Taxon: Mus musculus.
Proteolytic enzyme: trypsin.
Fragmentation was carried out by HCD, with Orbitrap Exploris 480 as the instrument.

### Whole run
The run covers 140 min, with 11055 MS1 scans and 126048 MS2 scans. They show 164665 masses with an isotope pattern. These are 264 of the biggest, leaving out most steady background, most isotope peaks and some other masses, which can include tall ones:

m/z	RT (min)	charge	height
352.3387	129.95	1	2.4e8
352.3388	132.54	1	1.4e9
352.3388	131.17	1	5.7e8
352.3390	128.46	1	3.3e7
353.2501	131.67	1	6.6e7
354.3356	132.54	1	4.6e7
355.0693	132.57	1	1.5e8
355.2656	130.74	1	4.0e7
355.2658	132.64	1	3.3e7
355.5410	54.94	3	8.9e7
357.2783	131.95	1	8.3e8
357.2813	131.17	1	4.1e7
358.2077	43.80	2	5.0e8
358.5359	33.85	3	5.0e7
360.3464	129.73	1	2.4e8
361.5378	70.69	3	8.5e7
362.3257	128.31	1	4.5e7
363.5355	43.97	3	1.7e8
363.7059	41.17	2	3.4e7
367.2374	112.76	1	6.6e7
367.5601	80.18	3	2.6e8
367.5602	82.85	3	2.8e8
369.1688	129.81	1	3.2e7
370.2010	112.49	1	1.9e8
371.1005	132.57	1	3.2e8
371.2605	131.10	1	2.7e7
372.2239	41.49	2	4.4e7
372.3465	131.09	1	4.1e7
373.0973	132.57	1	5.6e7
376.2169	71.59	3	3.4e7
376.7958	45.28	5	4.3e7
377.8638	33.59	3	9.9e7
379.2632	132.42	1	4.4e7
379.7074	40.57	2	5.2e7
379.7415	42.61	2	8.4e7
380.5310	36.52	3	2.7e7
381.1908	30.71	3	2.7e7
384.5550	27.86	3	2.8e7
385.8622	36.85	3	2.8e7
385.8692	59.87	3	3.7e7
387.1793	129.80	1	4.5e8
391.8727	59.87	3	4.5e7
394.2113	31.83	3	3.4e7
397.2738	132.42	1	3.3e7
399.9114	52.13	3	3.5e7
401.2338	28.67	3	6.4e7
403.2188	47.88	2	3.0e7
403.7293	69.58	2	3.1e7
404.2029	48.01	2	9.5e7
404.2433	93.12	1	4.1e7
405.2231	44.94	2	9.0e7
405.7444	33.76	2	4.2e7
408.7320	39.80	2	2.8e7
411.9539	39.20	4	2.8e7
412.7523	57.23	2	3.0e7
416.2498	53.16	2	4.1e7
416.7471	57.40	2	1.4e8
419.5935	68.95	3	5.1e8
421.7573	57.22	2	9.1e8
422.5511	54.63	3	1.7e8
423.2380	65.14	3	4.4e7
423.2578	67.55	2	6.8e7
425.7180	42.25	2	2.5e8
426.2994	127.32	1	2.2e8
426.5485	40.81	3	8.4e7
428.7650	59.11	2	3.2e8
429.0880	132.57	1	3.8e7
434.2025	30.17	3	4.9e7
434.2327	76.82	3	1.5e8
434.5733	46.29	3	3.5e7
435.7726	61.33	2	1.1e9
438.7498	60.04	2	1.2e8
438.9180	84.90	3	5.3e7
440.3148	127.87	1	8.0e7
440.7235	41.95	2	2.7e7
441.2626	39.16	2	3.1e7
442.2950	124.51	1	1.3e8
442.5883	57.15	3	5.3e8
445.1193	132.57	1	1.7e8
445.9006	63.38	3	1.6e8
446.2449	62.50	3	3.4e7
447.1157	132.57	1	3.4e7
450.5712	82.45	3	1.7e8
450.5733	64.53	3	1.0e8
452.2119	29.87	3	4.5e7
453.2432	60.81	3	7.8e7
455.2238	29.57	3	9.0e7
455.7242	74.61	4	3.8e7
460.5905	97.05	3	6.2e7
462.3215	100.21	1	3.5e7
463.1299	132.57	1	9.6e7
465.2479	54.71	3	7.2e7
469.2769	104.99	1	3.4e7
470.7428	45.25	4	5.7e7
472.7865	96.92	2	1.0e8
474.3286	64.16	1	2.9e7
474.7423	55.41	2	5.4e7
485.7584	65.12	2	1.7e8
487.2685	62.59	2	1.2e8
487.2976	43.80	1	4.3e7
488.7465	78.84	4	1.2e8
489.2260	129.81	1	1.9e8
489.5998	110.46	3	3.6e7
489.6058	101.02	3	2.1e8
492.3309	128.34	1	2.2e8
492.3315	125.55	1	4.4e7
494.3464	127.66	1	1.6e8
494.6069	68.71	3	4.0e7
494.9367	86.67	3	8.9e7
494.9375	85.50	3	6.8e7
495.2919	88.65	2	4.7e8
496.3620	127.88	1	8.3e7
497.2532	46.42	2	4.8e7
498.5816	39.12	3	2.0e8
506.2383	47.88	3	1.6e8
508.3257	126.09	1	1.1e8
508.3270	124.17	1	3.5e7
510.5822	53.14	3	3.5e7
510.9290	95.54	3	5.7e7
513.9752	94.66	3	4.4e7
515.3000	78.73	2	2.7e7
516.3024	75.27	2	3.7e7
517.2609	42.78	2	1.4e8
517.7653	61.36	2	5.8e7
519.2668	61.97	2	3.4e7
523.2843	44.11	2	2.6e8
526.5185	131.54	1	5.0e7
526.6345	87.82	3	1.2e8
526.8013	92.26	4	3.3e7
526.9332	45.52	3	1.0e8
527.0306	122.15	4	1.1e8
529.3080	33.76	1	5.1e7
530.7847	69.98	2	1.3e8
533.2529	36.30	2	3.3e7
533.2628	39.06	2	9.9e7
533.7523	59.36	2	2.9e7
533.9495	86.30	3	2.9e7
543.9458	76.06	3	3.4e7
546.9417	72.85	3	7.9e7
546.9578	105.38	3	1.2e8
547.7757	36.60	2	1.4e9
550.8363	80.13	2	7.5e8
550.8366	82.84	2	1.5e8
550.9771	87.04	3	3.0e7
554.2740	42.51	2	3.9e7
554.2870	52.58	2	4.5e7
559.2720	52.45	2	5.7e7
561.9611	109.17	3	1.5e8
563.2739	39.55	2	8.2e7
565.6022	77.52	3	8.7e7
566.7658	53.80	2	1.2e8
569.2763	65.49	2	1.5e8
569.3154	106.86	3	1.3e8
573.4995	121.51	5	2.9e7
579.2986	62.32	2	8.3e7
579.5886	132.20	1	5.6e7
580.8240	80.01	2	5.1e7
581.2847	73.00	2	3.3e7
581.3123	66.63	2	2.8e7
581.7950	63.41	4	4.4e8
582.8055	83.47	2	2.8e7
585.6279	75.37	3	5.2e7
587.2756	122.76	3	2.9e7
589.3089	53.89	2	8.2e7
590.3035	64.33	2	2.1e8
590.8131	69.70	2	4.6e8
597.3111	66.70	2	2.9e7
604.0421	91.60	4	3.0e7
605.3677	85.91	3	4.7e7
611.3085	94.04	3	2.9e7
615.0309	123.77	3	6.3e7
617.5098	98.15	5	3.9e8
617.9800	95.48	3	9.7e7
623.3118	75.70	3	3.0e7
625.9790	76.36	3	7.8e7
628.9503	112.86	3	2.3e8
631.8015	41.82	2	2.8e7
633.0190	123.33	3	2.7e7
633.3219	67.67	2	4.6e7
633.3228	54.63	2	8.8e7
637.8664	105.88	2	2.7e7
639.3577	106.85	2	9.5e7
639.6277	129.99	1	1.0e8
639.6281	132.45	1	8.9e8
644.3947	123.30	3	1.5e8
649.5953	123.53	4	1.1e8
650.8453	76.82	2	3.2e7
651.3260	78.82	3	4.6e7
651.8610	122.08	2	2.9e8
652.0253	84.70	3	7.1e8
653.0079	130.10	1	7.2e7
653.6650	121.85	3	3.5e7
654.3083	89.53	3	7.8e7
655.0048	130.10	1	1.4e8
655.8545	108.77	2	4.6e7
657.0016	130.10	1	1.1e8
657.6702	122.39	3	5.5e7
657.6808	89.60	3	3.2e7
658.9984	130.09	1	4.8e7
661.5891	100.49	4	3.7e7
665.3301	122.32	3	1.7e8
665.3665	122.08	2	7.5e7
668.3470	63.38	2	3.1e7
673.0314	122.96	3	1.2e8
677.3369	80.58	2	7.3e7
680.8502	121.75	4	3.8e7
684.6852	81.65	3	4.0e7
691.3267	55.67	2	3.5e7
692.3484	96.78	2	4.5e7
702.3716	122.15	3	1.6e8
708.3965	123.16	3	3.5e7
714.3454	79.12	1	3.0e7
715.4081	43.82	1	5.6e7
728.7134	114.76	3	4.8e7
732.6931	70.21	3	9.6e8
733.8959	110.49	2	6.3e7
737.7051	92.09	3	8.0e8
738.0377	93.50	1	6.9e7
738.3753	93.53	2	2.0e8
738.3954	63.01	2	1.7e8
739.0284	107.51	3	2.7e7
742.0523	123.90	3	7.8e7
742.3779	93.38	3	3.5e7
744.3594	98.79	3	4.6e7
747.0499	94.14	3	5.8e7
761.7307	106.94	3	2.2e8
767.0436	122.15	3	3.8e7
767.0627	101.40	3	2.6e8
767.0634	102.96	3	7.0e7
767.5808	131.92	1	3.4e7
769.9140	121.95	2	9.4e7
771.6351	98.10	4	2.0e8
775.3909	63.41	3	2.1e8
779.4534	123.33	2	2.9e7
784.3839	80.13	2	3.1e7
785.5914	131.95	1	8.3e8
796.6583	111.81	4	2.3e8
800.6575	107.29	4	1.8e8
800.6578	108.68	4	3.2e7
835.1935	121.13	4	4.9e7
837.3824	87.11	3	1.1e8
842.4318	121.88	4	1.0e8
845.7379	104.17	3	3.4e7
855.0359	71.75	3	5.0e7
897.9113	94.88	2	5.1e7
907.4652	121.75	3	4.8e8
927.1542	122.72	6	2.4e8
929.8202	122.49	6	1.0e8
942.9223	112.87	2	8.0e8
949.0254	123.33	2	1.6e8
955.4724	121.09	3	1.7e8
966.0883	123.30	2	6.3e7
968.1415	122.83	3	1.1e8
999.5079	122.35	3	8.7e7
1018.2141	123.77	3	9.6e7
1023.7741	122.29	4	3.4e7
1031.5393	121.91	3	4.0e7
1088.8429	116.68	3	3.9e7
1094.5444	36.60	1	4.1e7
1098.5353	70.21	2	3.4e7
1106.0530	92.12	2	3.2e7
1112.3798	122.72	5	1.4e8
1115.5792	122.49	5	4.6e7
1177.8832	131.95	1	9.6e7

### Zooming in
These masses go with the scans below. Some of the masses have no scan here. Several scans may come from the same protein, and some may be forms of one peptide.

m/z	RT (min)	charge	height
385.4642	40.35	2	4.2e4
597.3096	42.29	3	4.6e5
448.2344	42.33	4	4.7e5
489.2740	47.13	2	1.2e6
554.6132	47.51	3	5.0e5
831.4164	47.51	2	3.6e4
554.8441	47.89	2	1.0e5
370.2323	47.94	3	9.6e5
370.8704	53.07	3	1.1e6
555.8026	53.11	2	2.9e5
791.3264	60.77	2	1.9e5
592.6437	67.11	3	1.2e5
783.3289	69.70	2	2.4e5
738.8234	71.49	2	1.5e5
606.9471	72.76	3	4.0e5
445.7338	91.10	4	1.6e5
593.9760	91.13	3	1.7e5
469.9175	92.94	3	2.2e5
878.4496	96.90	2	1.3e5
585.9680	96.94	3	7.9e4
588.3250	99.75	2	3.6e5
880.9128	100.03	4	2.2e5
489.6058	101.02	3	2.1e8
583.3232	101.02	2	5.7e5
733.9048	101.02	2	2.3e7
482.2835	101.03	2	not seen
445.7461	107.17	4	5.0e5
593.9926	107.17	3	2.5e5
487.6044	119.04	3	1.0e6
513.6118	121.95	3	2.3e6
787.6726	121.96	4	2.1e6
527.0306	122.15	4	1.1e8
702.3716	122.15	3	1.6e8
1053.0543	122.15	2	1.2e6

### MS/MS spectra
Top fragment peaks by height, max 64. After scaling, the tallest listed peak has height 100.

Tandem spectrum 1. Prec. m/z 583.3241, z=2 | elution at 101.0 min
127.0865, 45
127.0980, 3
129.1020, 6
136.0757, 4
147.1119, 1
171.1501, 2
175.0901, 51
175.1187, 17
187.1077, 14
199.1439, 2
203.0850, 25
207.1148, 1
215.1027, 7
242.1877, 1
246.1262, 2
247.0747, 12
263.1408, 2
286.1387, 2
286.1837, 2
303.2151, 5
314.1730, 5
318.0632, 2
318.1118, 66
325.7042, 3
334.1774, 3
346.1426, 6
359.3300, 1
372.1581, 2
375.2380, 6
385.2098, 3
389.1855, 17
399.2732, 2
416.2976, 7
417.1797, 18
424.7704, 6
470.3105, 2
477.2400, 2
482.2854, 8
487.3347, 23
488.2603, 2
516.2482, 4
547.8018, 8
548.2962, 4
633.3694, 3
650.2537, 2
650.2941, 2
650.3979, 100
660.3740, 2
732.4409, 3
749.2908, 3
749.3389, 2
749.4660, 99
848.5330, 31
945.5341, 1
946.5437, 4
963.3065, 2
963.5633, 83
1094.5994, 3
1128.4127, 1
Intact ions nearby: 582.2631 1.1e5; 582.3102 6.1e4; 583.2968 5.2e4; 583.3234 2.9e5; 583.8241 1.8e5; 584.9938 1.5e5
Candidates, best first:
- AMDVVYALKR | 99%
Fragment annotation: 650.3979 y5, 749.4660 y6, 963.5633 y8, 318.1118 b3, 175.0901 a2, 848.5330 y7, 203.0850 b2, 487.3347 y4, 417.1797 b4, 389.1855 a4, 175.1187 y1, 187.1077 DV-28 internal, 247.0747 MD internal, 547.8018 y9^2, 482.2854 y8^2, 215.1027 DV internal, 416.2976 y3, 346.1426 MDV internal, 375.2380 y6^2, 424.7704 y7^2, 314.1730 DVV internal, 303.2151 y2, 516.2482 b5, 946.5437 y8-17, 136.0757 Imm-Y, 325.7042 y5^2, 732.4409 y6-17, 633.3694 y5-17, 1094.5994 y9, 334.1774 VYA internal, 171.1501 VV-28 internal, 199.1439 VV internal, 470.3105 y4-17, 286.1837 y2-17, 399.2732 y3-17, 263.1408 VY internal, 242.1877 LK internal

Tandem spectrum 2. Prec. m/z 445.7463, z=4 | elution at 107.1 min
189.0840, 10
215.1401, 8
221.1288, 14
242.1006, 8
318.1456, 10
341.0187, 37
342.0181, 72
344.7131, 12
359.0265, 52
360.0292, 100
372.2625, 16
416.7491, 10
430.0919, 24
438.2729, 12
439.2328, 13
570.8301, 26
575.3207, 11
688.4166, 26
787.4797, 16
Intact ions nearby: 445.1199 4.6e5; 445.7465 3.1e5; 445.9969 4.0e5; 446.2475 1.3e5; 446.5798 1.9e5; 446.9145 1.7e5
Candidates, best first:
- STFSSLQELVLHYKK | 90%
Fragment annotation: 570.8301 y9-17^2, 688.4166 y5, 787.4797 y6, 344.7131 y5^2, 438.2729 y3, 575.3207 y4, 318.1456 b3-18, 189.0840 b2

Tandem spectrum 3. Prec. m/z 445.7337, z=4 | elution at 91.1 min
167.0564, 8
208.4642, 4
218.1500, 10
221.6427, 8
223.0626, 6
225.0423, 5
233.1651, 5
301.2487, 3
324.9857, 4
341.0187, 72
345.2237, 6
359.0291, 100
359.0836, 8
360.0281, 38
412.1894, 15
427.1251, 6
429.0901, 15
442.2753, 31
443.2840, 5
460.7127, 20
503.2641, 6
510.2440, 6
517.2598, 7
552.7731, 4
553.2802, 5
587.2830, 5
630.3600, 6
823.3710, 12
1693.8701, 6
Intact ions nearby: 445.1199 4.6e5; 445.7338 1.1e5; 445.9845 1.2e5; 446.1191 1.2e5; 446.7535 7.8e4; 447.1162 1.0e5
Candidates, best first:
- DTRHPTDPLASFPGLR | 90%
Fragment annotation: 442.2753 y4, 460.7127 b8^2, 412.1894 b7^2, 823.3710 b7, 221.6427 y4^2, 517.2598 b9^2, 345.2237 y3, 510.2440 b4, 587.2830 b11-18^2, 552.7731 b10^2

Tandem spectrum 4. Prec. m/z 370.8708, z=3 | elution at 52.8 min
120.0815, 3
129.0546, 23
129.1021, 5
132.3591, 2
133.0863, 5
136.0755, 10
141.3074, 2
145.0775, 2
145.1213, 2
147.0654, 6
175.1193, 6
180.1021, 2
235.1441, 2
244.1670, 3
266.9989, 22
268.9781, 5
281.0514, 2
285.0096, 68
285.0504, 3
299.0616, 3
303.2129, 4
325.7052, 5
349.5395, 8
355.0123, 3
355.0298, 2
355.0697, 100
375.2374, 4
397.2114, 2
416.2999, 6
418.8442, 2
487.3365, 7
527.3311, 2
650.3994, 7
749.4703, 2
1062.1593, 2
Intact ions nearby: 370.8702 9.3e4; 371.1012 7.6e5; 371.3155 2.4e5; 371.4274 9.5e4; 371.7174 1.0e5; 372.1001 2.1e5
Relative to scan 1, the neutral mass is about 55.04 Da lighter. The peaks in common include that scan's y1, y2, y3, y4, y5, y5^2, y6 and y6^2.
Candidates, best first:
- M(+15.99)DVVYALKR | 99%
Fragment annotation: 136.0755 Imm-Y, 349.5395 precursor-64^3, 487.3365 y4, 650.3994 y5, 175.1193 y1, 416.2999 y3, 325.7052 y5^2, 375.2374 y6^2, 303.2129 y2, 244.1670 y4^2, 749.4703 y6, 397.2114 b4-64

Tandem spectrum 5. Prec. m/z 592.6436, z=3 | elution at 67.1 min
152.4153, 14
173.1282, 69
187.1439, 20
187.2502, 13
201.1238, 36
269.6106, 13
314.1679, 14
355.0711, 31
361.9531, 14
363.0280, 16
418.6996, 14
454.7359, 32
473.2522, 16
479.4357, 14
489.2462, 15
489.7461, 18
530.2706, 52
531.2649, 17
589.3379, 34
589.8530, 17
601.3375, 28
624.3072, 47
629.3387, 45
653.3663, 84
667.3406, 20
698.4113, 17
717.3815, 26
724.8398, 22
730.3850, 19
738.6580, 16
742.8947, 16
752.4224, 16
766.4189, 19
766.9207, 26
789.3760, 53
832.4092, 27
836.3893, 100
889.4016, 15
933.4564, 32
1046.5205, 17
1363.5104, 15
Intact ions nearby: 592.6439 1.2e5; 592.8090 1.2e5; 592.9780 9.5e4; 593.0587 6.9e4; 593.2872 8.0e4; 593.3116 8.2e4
Candidates, best first:
- RSTQGVTLTDLQEAEK | 90%
Fragment annotation: 530.2706 b5, 629.3387 b6, 933.4564 y8, 832.4092 y7, 717.3815 y6, 730.3850 b7, 473.2522 b4

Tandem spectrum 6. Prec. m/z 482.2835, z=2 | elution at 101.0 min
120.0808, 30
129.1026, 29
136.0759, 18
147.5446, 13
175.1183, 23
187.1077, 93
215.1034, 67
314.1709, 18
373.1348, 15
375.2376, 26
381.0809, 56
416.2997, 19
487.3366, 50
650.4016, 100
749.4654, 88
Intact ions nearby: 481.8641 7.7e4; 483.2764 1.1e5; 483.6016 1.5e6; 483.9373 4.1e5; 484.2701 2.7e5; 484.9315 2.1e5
Compared with scan 1, this peptide measures about 202.08 Da lighter. Recurring here: scan 1's y1, y3, y4, y5, y6 and y6^2. Shifted by that mass: that scan's b4 to 215.1034 (b2 here), b5 to 314.1709 (b3 here).
Candidates, best first:
- DVVYALKR | 99%
Fragment annotation: 650.4016 y5, 187.1077 a2, 749.4654 y6, 215.1034 b2, 487.3366 y4, 375.2376 y6^2, 175.1183 y1, 416.2997 y3, 136.0759 Imm-Y, 314.1709 b3

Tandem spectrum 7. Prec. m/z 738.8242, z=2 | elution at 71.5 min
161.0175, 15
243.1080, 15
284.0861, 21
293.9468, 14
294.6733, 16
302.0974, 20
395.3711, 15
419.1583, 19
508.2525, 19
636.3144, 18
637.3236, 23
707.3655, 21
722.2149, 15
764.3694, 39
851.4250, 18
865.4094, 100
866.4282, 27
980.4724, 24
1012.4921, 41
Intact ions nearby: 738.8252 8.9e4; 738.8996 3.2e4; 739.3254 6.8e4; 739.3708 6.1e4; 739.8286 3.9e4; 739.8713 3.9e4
Candidates, best first:
- EGDYFTQQGEFR | 99%
Fragment annotation: 865.4094 y7, 1012.4921 y8, 764.3694 y6, 284.0861 b3-18, 302.0974 b3, 508.2525 y4, 636.3144 y5

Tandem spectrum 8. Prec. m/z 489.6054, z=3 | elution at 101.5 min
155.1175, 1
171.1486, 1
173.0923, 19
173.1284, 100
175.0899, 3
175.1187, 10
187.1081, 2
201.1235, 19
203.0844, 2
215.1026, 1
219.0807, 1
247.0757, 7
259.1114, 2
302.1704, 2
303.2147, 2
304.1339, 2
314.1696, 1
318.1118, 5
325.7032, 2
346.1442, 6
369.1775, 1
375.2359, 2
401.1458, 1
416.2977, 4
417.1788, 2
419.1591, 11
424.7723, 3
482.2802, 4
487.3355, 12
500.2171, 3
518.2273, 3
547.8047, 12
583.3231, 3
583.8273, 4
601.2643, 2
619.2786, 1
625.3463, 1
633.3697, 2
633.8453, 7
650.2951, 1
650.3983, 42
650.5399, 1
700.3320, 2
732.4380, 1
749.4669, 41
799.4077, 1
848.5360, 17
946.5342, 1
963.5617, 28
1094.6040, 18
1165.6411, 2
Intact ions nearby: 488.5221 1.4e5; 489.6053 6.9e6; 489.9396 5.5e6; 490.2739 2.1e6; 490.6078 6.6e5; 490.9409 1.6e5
Relative to scan 1, this peptide measures about 301.16 Da heavier. The two peak together, so the shorter may have broken off the longer in the ion source. Shared peaks include scan 1's y6, y6^2, y7, y7^2, y8, y8^2, y9 and y9^2. Moved by the same mass: that scan's b3 to 619.2786 (b6 here).
Candidates, best first:
- TVTAMDVVYALKR | 99%
Fragment annotation: 173.1284 a2, 650.3983 y5, 749.4669 y6, 963.5617 y8, 201.1235 b2, 173.0923 TA internal, 1094.6040 y9, 848.5360 y7, 547.8047 y9^2, 487.3355 y4, 419.1591 TAMD internal, 175.1187 y1, 247.0757 MD internal, 633.8453 y11^2, 346.1442 MDV internal, 318.1118 AMD internal, 416.2977 y3, 482.2802 y8^2, 583.8273 y10^2 isotope, 583.3231 y10^2, 175.0899 AM-28 internal, 424.7723 y7^2, 1165.6411 y10, 375.2359 y6^2, 417.1788 AMDV internal, 700.3320 b7-18, 303.2147 y2, 325.7032 y5^2, 633.3697 y5-17, 187.1081 DV-28 internal, 203.0844 AM internal, 601.2643 b6-18, 302.1704 b3, 304.1339 TAM internal, 732.4380 y6-17, 215.1026 DV internal, 946.5342 y8-17, 219.0807 MD-28 internal, 799.4077 b8-18, 314.1696 DVV internal, 619.2786 b6

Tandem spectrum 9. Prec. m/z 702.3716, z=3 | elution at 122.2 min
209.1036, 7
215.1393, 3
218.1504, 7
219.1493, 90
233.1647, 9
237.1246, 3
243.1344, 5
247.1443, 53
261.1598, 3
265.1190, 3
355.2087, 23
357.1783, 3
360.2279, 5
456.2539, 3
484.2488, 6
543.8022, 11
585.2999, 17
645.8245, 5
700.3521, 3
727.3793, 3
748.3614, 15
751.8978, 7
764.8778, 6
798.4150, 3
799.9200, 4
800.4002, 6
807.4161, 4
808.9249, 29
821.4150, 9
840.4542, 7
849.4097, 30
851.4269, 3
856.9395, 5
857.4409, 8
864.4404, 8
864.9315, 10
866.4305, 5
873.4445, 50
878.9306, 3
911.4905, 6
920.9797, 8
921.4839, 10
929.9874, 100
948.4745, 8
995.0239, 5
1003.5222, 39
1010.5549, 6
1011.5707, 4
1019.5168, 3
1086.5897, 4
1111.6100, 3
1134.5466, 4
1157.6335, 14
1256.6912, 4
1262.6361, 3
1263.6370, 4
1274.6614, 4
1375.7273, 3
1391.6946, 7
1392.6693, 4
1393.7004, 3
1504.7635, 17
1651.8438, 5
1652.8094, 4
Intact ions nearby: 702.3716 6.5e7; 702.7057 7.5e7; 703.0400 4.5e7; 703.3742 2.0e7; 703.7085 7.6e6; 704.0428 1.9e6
Candidates, best first:
- VFLENVIRDAVTYTEHAK | 99%
Fragment annotation: 929.9874 y16^2, 219.1493 a2, 247.1443 b2, 873.4445 y15^2, 1003.5222 y17^2, 849.4097 y7, 808.9249 y14^2, 355.2087 y3, 585.2999 y5, 748.3614 y6, 1157.6335 b10, 543.8022 b9^2, 921.4839 y16-18^2 isotope, 864.9315 y15-17^2, 233.1647 FL-28 internal, 948.4745 y8, 864.4404 y15-18^2, 920.9797 y16-18^2, 218.1504 y2, 751.8978 y13^2, 209.1036 HA internal, 484.2488 y4, 243.1344 LE internal, 360.2279 b3, 645.8245 y11^2, 1086.5897 b9, 1134.5466 y10, 799.9200 y14-18^2, 1256.6912 b11, 261.1598 FL internal, 237.1246 TY-28 internal, 215.1393 LE-28 internal, 456.2539 IRDA internal, 1019.5168 y9, 265.1190 TY internal, 357.1783 LEN internal

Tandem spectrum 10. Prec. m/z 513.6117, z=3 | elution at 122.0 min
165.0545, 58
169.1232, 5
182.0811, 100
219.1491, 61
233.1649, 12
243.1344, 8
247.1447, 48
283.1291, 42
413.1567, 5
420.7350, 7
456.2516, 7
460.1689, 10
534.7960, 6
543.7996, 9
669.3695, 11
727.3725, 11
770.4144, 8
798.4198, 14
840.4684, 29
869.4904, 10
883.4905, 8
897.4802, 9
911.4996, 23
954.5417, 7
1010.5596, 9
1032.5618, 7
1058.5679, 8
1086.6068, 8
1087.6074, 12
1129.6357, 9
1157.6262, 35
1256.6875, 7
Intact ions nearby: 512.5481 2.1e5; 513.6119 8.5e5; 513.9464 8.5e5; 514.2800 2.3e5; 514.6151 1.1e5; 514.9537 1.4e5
Against scan 9, the neutral mass is about 566.28 Da lighter. Shared peaks include scan 9's b2, b9, b9^2, b10 and b11. Moved by the same mass: that scan's y6 to 182.0811 (y1 here), y7 to 283.1291 (y2 here).
Candidates, best first:
- VFLENVIRDAVTY | 75%
Fragment annotation: 182.0811 y1, 219.1491 a2, 247.1447 b2, 283.1291 y2, 1157.6262 b10, 543.7996 b9^2, 1129.6357 a10, 1086.6068 b9, 243.1344 LE internal, 1256.6875 b11, 954.5417 b8-17, 1032.5618 y9-18, 534.7960 b9-18^2

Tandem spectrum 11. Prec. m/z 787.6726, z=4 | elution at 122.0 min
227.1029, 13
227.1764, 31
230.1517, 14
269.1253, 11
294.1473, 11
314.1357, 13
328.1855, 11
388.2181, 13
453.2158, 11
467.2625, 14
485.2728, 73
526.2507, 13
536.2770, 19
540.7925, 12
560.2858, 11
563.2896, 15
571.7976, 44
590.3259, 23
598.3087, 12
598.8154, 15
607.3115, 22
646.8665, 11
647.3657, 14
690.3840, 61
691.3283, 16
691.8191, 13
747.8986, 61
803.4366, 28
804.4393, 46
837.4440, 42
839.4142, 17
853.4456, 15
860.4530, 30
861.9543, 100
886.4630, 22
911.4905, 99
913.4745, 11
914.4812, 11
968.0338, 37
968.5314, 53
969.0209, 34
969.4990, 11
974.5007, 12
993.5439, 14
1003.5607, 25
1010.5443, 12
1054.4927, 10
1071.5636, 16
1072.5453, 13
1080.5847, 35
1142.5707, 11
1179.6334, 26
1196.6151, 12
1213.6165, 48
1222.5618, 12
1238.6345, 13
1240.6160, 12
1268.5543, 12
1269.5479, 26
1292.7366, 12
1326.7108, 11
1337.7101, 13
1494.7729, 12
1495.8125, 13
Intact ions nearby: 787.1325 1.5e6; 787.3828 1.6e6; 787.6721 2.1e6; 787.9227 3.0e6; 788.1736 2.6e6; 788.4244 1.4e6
Candidates, best first:
- KTPESFLGPNAALVDLDSLVSRPGPTPPGSK | 99%
Fragment annotation: 861.9543 y17^2, 911.4905 y18^2, 485.2728 y5, 747.8986 y15^2, 690.3840 y14^2, 968.5314 y19^2 isotope, 1213.6165 b12, 804.4393 y16^2, 571.7976 b11^2, 837.4440 y9, 968.0338 y19^2, 1080.5847 y11, 860.4530 b8, 803.4366 b7, 1179.6334 y12, 1003.5607 y20^2, 590.3259 y12^2, 607.3115 b12^2, 536.2770 b10^2, 1071.5636 b10, 598.8154 b12-18^2 isotope, 853.4456 y17-17^2, 563.2896 b11-17^2, 993.5439 y10, 230.1517 b2, 467.2625 y5-18, 647.3657 y13^2 isotope, 314.1357 PES internal, 388.2181 y4, 526.2507 b5-17, 227.1029 PE internal, 1337.7101 y27-18^2, 540.7925 y11^2, 1196.6151 b12-17, 1494.7729 y15, 1292.7366 y13, 598.3087 b12-18^2, 646.8665 y13^2, 1326.7108 b13, 1142.5707 b11, 269.1253 GPN internal, 328.1855 LVD internal

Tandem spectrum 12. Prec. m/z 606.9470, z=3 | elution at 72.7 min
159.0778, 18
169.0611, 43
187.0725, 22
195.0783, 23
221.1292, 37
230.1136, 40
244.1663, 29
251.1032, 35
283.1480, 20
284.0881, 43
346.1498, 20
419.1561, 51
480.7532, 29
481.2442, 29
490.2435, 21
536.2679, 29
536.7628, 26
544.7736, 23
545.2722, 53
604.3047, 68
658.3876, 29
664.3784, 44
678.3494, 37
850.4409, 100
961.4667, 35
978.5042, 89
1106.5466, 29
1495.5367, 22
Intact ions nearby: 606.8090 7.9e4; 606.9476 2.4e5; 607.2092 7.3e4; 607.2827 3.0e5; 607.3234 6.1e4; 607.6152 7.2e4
Against scan 7, the neutral mass is about 342.19 Da heavier. Moved by the same mass: that scan's y4 to 850.4409 (y7 here), y5 to 978.5042 (y8 here), y6 to 1106.5466 (y9 here).
Candidates, best first:
- EGDYFTQQGEFRVDK | 90%
Fragment annotation: 850.4409 y7, 978.5042 y8, 604.3047 y10^2, 545.2722 y9-17^2, 664.3784 y5, 284.0881 b3-18, 169.0611 b2-18, 230.1136 TQ internal, 961.4667 y8-17, 481.2442 y8-17^2, 480.7532 y8-18^2, 1106.5466 y9, 544.7736 y9-18^2, 187.0725 b2, 490.2435 GEFR internal, 159.0778 a2

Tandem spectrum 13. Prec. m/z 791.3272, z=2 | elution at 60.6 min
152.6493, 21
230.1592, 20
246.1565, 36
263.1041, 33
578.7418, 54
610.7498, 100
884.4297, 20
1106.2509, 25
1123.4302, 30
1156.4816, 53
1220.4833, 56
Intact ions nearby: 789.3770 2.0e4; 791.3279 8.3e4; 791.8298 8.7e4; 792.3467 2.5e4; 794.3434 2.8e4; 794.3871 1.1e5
Candidates, best first:
- FDVPGDENAEM(+15.99)DAR | 90%
Fragment annotation: 610.7498 y11^2, 1220.4833 y11, 1156.4816 y11-64, 246.1565 y2, 263.1041 b2, 1123.4302 y10

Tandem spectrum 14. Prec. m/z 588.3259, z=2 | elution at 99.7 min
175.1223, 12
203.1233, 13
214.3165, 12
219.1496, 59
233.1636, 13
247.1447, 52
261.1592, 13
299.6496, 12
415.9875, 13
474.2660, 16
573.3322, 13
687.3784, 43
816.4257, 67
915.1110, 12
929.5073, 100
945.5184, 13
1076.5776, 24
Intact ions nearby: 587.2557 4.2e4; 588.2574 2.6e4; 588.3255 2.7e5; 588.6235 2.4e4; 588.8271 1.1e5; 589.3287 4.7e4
Candidates, best first:
- VFLENVIRDA | 99%
Fragment annotation: 929.5073 y8, 816.4257 y7, 219.1496 a2, 247.1447 b2, 687.3784 y6, 1076.5776 y9, 474.2660 y4, 233.1636 FL-28 internal, 261.1592 FL internal, 573.3322 y5

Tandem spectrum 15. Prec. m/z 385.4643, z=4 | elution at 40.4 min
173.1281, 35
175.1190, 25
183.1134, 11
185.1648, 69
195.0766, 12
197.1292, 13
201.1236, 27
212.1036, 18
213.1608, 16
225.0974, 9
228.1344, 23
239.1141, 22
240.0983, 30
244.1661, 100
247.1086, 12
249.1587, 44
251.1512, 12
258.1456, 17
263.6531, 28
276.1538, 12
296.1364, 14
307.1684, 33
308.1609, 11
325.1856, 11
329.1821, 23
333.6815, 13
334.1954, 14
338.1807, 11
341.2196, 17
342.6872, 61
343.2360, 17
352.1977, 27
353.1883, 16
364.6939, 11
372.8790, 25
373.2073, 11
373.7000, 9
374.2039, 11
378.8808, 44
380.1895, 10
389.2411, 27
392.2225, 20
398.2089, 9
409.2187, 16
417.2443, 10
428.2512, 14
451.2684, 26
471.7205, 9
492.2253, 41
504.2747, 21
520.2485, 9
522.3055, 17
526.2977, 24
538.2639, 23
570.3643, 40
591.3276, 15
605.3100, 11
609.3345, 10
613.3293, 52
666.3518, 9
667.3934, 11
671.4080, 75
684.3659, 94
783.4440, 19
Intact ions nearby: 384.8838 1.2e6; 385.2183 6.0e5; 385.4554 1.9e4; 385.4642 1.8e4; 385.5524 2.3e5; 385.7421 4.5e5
Candidates, best first:
- LSPKAEEVATFFAK as its M+1 isotope | 25%
Fragment annotation: 684.3659 y6, 342.6872 y6^2, 613.3293 y5, 249.1587 b5^2, 173.1281 a2, 307.1684 y5^2, 201.1236 b2, 329.1821 KAE internal, 392.2225 y7^2, 783.4440 y7, 333.6815 y6-18^2, 183.1134 y3^2, 609.3345 b6-17, 666.3518 y6-18

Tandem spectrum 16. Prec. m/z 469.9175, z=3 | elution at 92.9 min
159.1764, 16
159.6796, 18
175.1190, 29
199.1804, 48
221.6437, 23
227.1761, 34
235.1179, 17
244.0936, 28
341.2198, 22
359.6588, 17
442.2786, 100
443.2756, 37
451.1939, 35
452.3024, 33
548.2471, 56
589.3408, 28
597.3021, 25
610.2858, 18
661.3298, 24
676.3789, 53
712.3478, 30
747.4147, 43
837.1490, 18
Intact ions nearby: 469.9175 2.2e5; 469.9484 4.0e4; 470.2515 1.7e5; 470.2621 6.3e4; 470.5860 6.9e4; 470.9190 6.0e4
Relative to scan 3, this peptide measures about 372.18 Da lighter. Recurring here: scan 3's y4 and y4^2. Shifted by that mass: scan 3's b7 to 451.1939 (b4 here).
Candidates, best first:
- HPTDPLASFPGLR | 99%
Fragment annotation: 442.2786 y4, 548.2471 b5, 676.3789 y6, 747.4147 y7, 451.1939 b4, 175.1190 y1, 589.3408 y5, 661.3298 b6, 221.6437 y4^2, 235.1179 b2

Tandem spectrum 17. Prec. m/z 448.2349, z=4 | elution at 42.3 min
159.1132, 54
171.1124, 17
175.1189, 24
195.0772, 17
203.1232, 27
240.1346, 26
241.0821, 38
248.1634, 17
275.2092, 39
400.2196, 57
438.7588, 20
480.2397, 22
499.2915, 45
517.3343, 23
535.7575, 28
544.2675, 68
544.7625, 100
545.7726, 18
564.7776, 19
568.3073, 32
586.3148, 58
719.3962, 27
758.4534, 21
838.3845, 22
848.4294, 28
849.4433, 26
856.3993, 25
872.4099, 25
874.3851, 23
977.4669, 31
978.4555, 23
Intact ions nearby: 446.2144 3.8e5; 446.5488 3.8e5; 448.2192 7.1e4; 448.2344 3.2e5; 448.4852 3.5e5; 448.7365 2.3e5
Candidates, best first:
- KEAAVSVQEESDLEKK | 99%
Fragment annotation: 544.7625 y9-17^2, 544.2675 y9-18^2, 586.3148 b6, 400.2196 b4, 499.2915 b5, 275.2092 y2, 568.3073 b6-18, 977.4669 y8, 848.4294 y7, 719.3962 y6, 240.1346 b2-18, 517.3343 y4, 480.2397 y8-18^2, 171.1124 AV internal

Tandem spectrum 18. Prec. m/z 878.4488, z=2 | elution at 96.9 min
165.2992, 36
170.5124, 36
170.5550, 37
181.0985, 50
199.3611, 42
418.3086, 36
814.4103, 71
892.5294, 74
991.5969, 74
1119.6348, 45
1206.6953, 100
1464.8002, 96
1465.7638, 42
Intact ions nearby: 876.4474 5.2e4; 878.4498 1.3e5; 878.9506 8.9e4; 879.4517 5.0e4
Candidates, best first:
- YQEESQVYLLGTGLR | 90%
Fragment annotation: 1206.6953 y11, 892.5294 y8, 991.5969 y9, 1119.6348 y10

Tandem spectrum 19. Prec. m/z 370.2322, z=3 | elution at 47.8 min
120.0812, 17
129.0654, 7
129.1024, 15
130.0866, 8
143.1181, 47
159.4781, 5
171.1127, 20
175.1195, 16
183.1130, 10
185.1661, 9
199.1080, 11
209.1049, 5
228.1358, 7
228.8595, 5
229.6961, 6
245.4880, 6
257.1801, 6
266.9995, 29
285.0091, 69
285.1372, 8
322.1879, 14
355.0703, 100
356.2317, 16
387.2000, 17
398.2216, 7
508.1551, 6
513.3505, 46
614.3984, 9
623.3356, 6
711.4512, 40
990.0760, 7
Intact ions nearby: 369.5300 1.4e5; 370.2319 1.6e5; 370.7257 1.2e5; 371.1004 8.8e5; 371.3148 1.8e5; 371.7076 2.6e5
Candidates, best first:
- AVLNPTPIKR | 99%
Fragment annotation: 143.1181 a2, 513.3505 y4, 711.4512 y6, 171.1127 b2, 175.1195 y1, 356.2317 y6^2, 614.3984 y5, 257.1801 y4^2

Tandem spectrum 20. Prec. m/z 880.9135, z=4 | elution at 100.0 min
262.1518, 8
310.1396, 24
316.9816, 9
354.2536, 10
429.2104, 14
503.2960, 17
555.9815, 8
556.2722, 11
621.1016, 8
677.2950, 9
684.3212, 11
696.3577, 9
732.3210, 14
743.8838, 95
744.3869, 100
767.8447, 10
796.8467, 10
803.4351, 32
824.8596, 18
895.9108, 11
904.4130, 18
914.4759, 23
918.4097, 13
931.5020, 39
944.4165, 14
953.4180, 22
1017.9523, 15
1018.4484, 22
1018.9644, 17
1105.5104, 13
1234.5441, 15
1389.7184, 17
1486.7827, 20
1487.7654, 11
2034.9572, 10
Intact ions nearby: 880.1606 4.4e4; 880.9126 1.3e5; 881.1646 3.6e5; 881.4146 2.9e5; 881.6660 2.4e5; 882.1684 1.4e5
Candidates, best first:
- GGYHYYHNLETQAGGWAEPPDFVQNSVQLSR | 90%
Fragment annotation: 744.3869 y13^2 isotope, 743.8838 y13^2, 931.5020 y8, 803.4351 y7, 310.1396 PPD internal, 914.4759 y8-17, 953.4180 b17^2, 1018.4484 b18^2 isotope, 1486.7827 y13, 824.8596 b15^2, 503.2960 y4, 1389.7184 y12, 1234.5441 b10, 1017.9523 b18^2, 429.2104 VQNS internal, 732.3210 b12^2, 944.4165 b17-18^2, 767.8447 b13^2, 262.1518 y2

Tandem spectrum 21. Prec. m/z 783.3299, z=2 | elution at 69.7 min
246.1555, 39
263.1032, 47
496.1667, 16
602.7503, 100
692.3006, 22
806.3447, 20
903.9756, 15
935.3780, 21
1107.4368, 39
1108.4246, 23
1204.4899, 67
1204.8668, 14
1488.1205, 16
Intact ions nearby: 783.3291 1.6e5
Relative to scan 13, the neutral mass is about 15.99 Da lighter. Shared peaks include that scan's b2 and y2. Shifted by that mass, divided by the ion's charge: scan 13's y10 to 1107.4368, y11 to 1204.4899, y11^2 to 602.7503.
Candidates, best first:
- FDVPGDENAEMDAR | 99%
Fragment annotation: 602.7503 y11^2, 1204.4899 y11, 263.1032 b2, 246.1555 y2, 1107.4368 y10, 692.3006 y6, 935.3780 y8, 806.3447 y7

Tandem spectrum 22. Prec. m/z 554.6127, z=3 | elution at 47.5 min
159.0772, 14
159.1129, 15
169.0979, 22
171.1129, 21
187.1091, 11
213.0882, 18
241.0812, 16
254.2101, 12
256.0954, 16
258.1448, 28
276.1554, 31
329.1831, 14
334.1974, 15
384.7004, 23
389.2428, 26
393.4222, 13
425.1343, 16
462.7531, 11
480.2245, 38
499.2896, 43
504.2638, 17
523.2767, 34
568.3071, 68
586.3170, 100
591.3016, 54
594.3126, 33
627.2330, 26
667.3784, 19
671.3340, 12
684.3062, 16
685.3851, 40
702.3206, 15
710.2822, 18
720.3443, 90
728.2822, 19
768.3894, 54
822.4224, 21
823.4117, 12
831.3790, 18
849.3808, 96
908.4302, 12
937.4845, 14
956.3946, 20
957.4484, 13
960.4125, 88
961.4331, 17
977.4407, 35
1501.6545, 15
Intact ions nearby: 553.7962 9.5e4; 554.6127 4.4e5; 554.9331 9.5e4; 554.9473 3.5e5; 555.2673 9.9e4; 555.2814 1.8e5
Against scan 17, the neutral mass is about 128.09 Da lighter. Shared peaks include that scan's b5 and b6. Shifted by that mass: scan 17's y4 to 389.2428 (y3 here), y6 to 591.3016 (y5 here), y7 to 720.3443 (y6 here), y8 to 849.3808 (y7 here).
Candidates, best first:
- KEAAVSVQEESDLEK | 99%
Fragment annotation: 586.3170 b6, 849.3808 y7, 720.3443 y6, 960.4125 y8-17, 568.3071 b6-18, 591.3016 y5, 499.2896 b5, 685.3851 b7, 480.2245 y8-18^2, 977.4407 y8, 276.1554 y2, 258.1448 b2, 389.2428 y3, 169.0979 VS-18 internal, 171.1129 AV internal, 667.3784 b7-18, 831.3790 y7-18, 504.2638 y4, 334.1974 b7-18^2, 159.1129 VS-28 internal, 702.3206 y6-18, 329.1831 b3, 187.1091 VS internal

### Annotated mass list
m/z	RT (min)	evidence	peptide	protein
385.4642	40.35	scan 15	LSPKAEEVATFFAK as its M+1 isotope (only a guess)	Top1, if the peptide is right
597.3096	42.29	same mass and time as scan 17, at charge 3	KEAAVSVQEESDLEKK	Dync1i2
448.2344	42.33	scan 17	KEAAVSVQEESDLEKK	Dync1i2
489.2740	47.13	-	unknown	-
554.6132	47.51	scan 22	KEAAVSVQEESDLEK	Dync1i2
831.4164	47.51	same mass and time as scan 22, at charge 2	KEAAVSVQEESDLEK	Dync1i2
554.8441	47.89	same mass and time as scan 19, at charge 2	AVLNPTPIKR	Rhog
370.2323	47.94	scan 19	AVLNPTPIKR	Rhog
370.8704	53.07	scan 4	M(+15.99)DVVYALKR	H4c1
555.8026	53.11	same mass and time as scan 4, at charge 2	M(+15.99)DVVYALKR	H4c1
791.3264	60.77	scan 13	FDVPGDENAEM(+15.99)DAR	Iqgap1
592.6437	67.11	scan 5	RSTQGVTLTDLQEAEK	Ppp1r12a (or a close relative)
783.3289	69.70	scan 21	FDVPGDENAEMDAR	Iqgap1
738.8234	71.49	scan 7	EGDYFTQQGEFR	Stt3b
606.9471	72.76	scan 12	EGDYFTQQGEFRVDK	Stt3b
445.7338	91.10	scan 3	DTRHPTDPLASFPGLR	Themis2
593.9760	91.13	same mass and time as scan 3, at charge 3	DTRHPTDPLASFPGLR	Themis2
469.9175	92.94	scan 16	HPTDPLASFPGLR	Themis2
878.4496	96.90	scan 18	YQEESQVYLLGTGLR	Lcp2
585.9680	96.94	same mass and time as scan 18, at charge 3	YQEESQVYLLGTGLR	Lcp2
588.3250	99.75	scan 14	VFLENVIRDA	H4c1
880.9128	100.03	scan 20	GGYHYYHNLETQAGGWAEPPDFVQNSVQLSR	Iqgap1
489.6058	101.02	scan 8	TVTAMDVVYALKR	H4c1
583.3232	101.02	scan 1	AMDVVYALKR	H4c1
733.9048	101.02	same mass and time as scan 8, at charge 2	TVTAMDVVYALKR	H4c1
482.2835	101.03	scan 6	DVVYALKR	H4c1
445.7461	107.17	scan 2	STFSSLQELVLHYKK	Hck
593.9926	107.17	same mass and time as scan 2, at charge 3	STFSSLQELVLHYKK	Hck
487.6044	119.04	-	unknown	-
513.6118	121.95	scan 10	VFLENVIRDAVTY (uncertain)	H4c1, if the peptide is right
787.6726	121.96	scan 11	KTPESFLGPNAALVDLDSLVSRPGPTPPGSK	Epn1
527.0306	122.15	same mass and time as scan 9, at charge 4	VFLENVIRDAVTYTEHAK	H4c1
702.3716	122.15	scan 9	VFLENVIRDAVTYTEHAK	H4c1
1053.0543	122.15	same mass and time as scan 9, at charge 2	VFLENVIRDAVTYTEHAK	H4c1

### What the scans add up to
- Scans 1, 4, 6, 8, 9 and 14: 6 peptides of Histone H4 (H4c1, P62806). These scans cover residues 61-78 and 81-93 of its 103 residues. Scan 10 may belong here too.
- Scans 3 and 16: 2 peptides of Protein THEMIS2 (Themis2, Q91YX0). These scans cover residues 462-477 of its 663 residues.
- Scans 7 and 12: 2 peptides of Dolichyl-diphosphooligosaccharide--protein glycosyltransferase subunit STT3B (Stt3b, Q3TDQ1). These scans cover residues 689-703 of its 823 residues.
- Scans 13, 20 and 21: 2 peptides of Ras GTPase-activating-like protein IQGAP1 (Iqgap1, Q9JKF1). These scans cover residues 692-722 and 1369-1382 of its 1657 residues.
- Scans 17 and 22: 2 peptides of Cytoplasmic dynein 1 intermediate chain 2 (Dync1i2, O88487). These scans cover residues 41-56 of its 612 residues.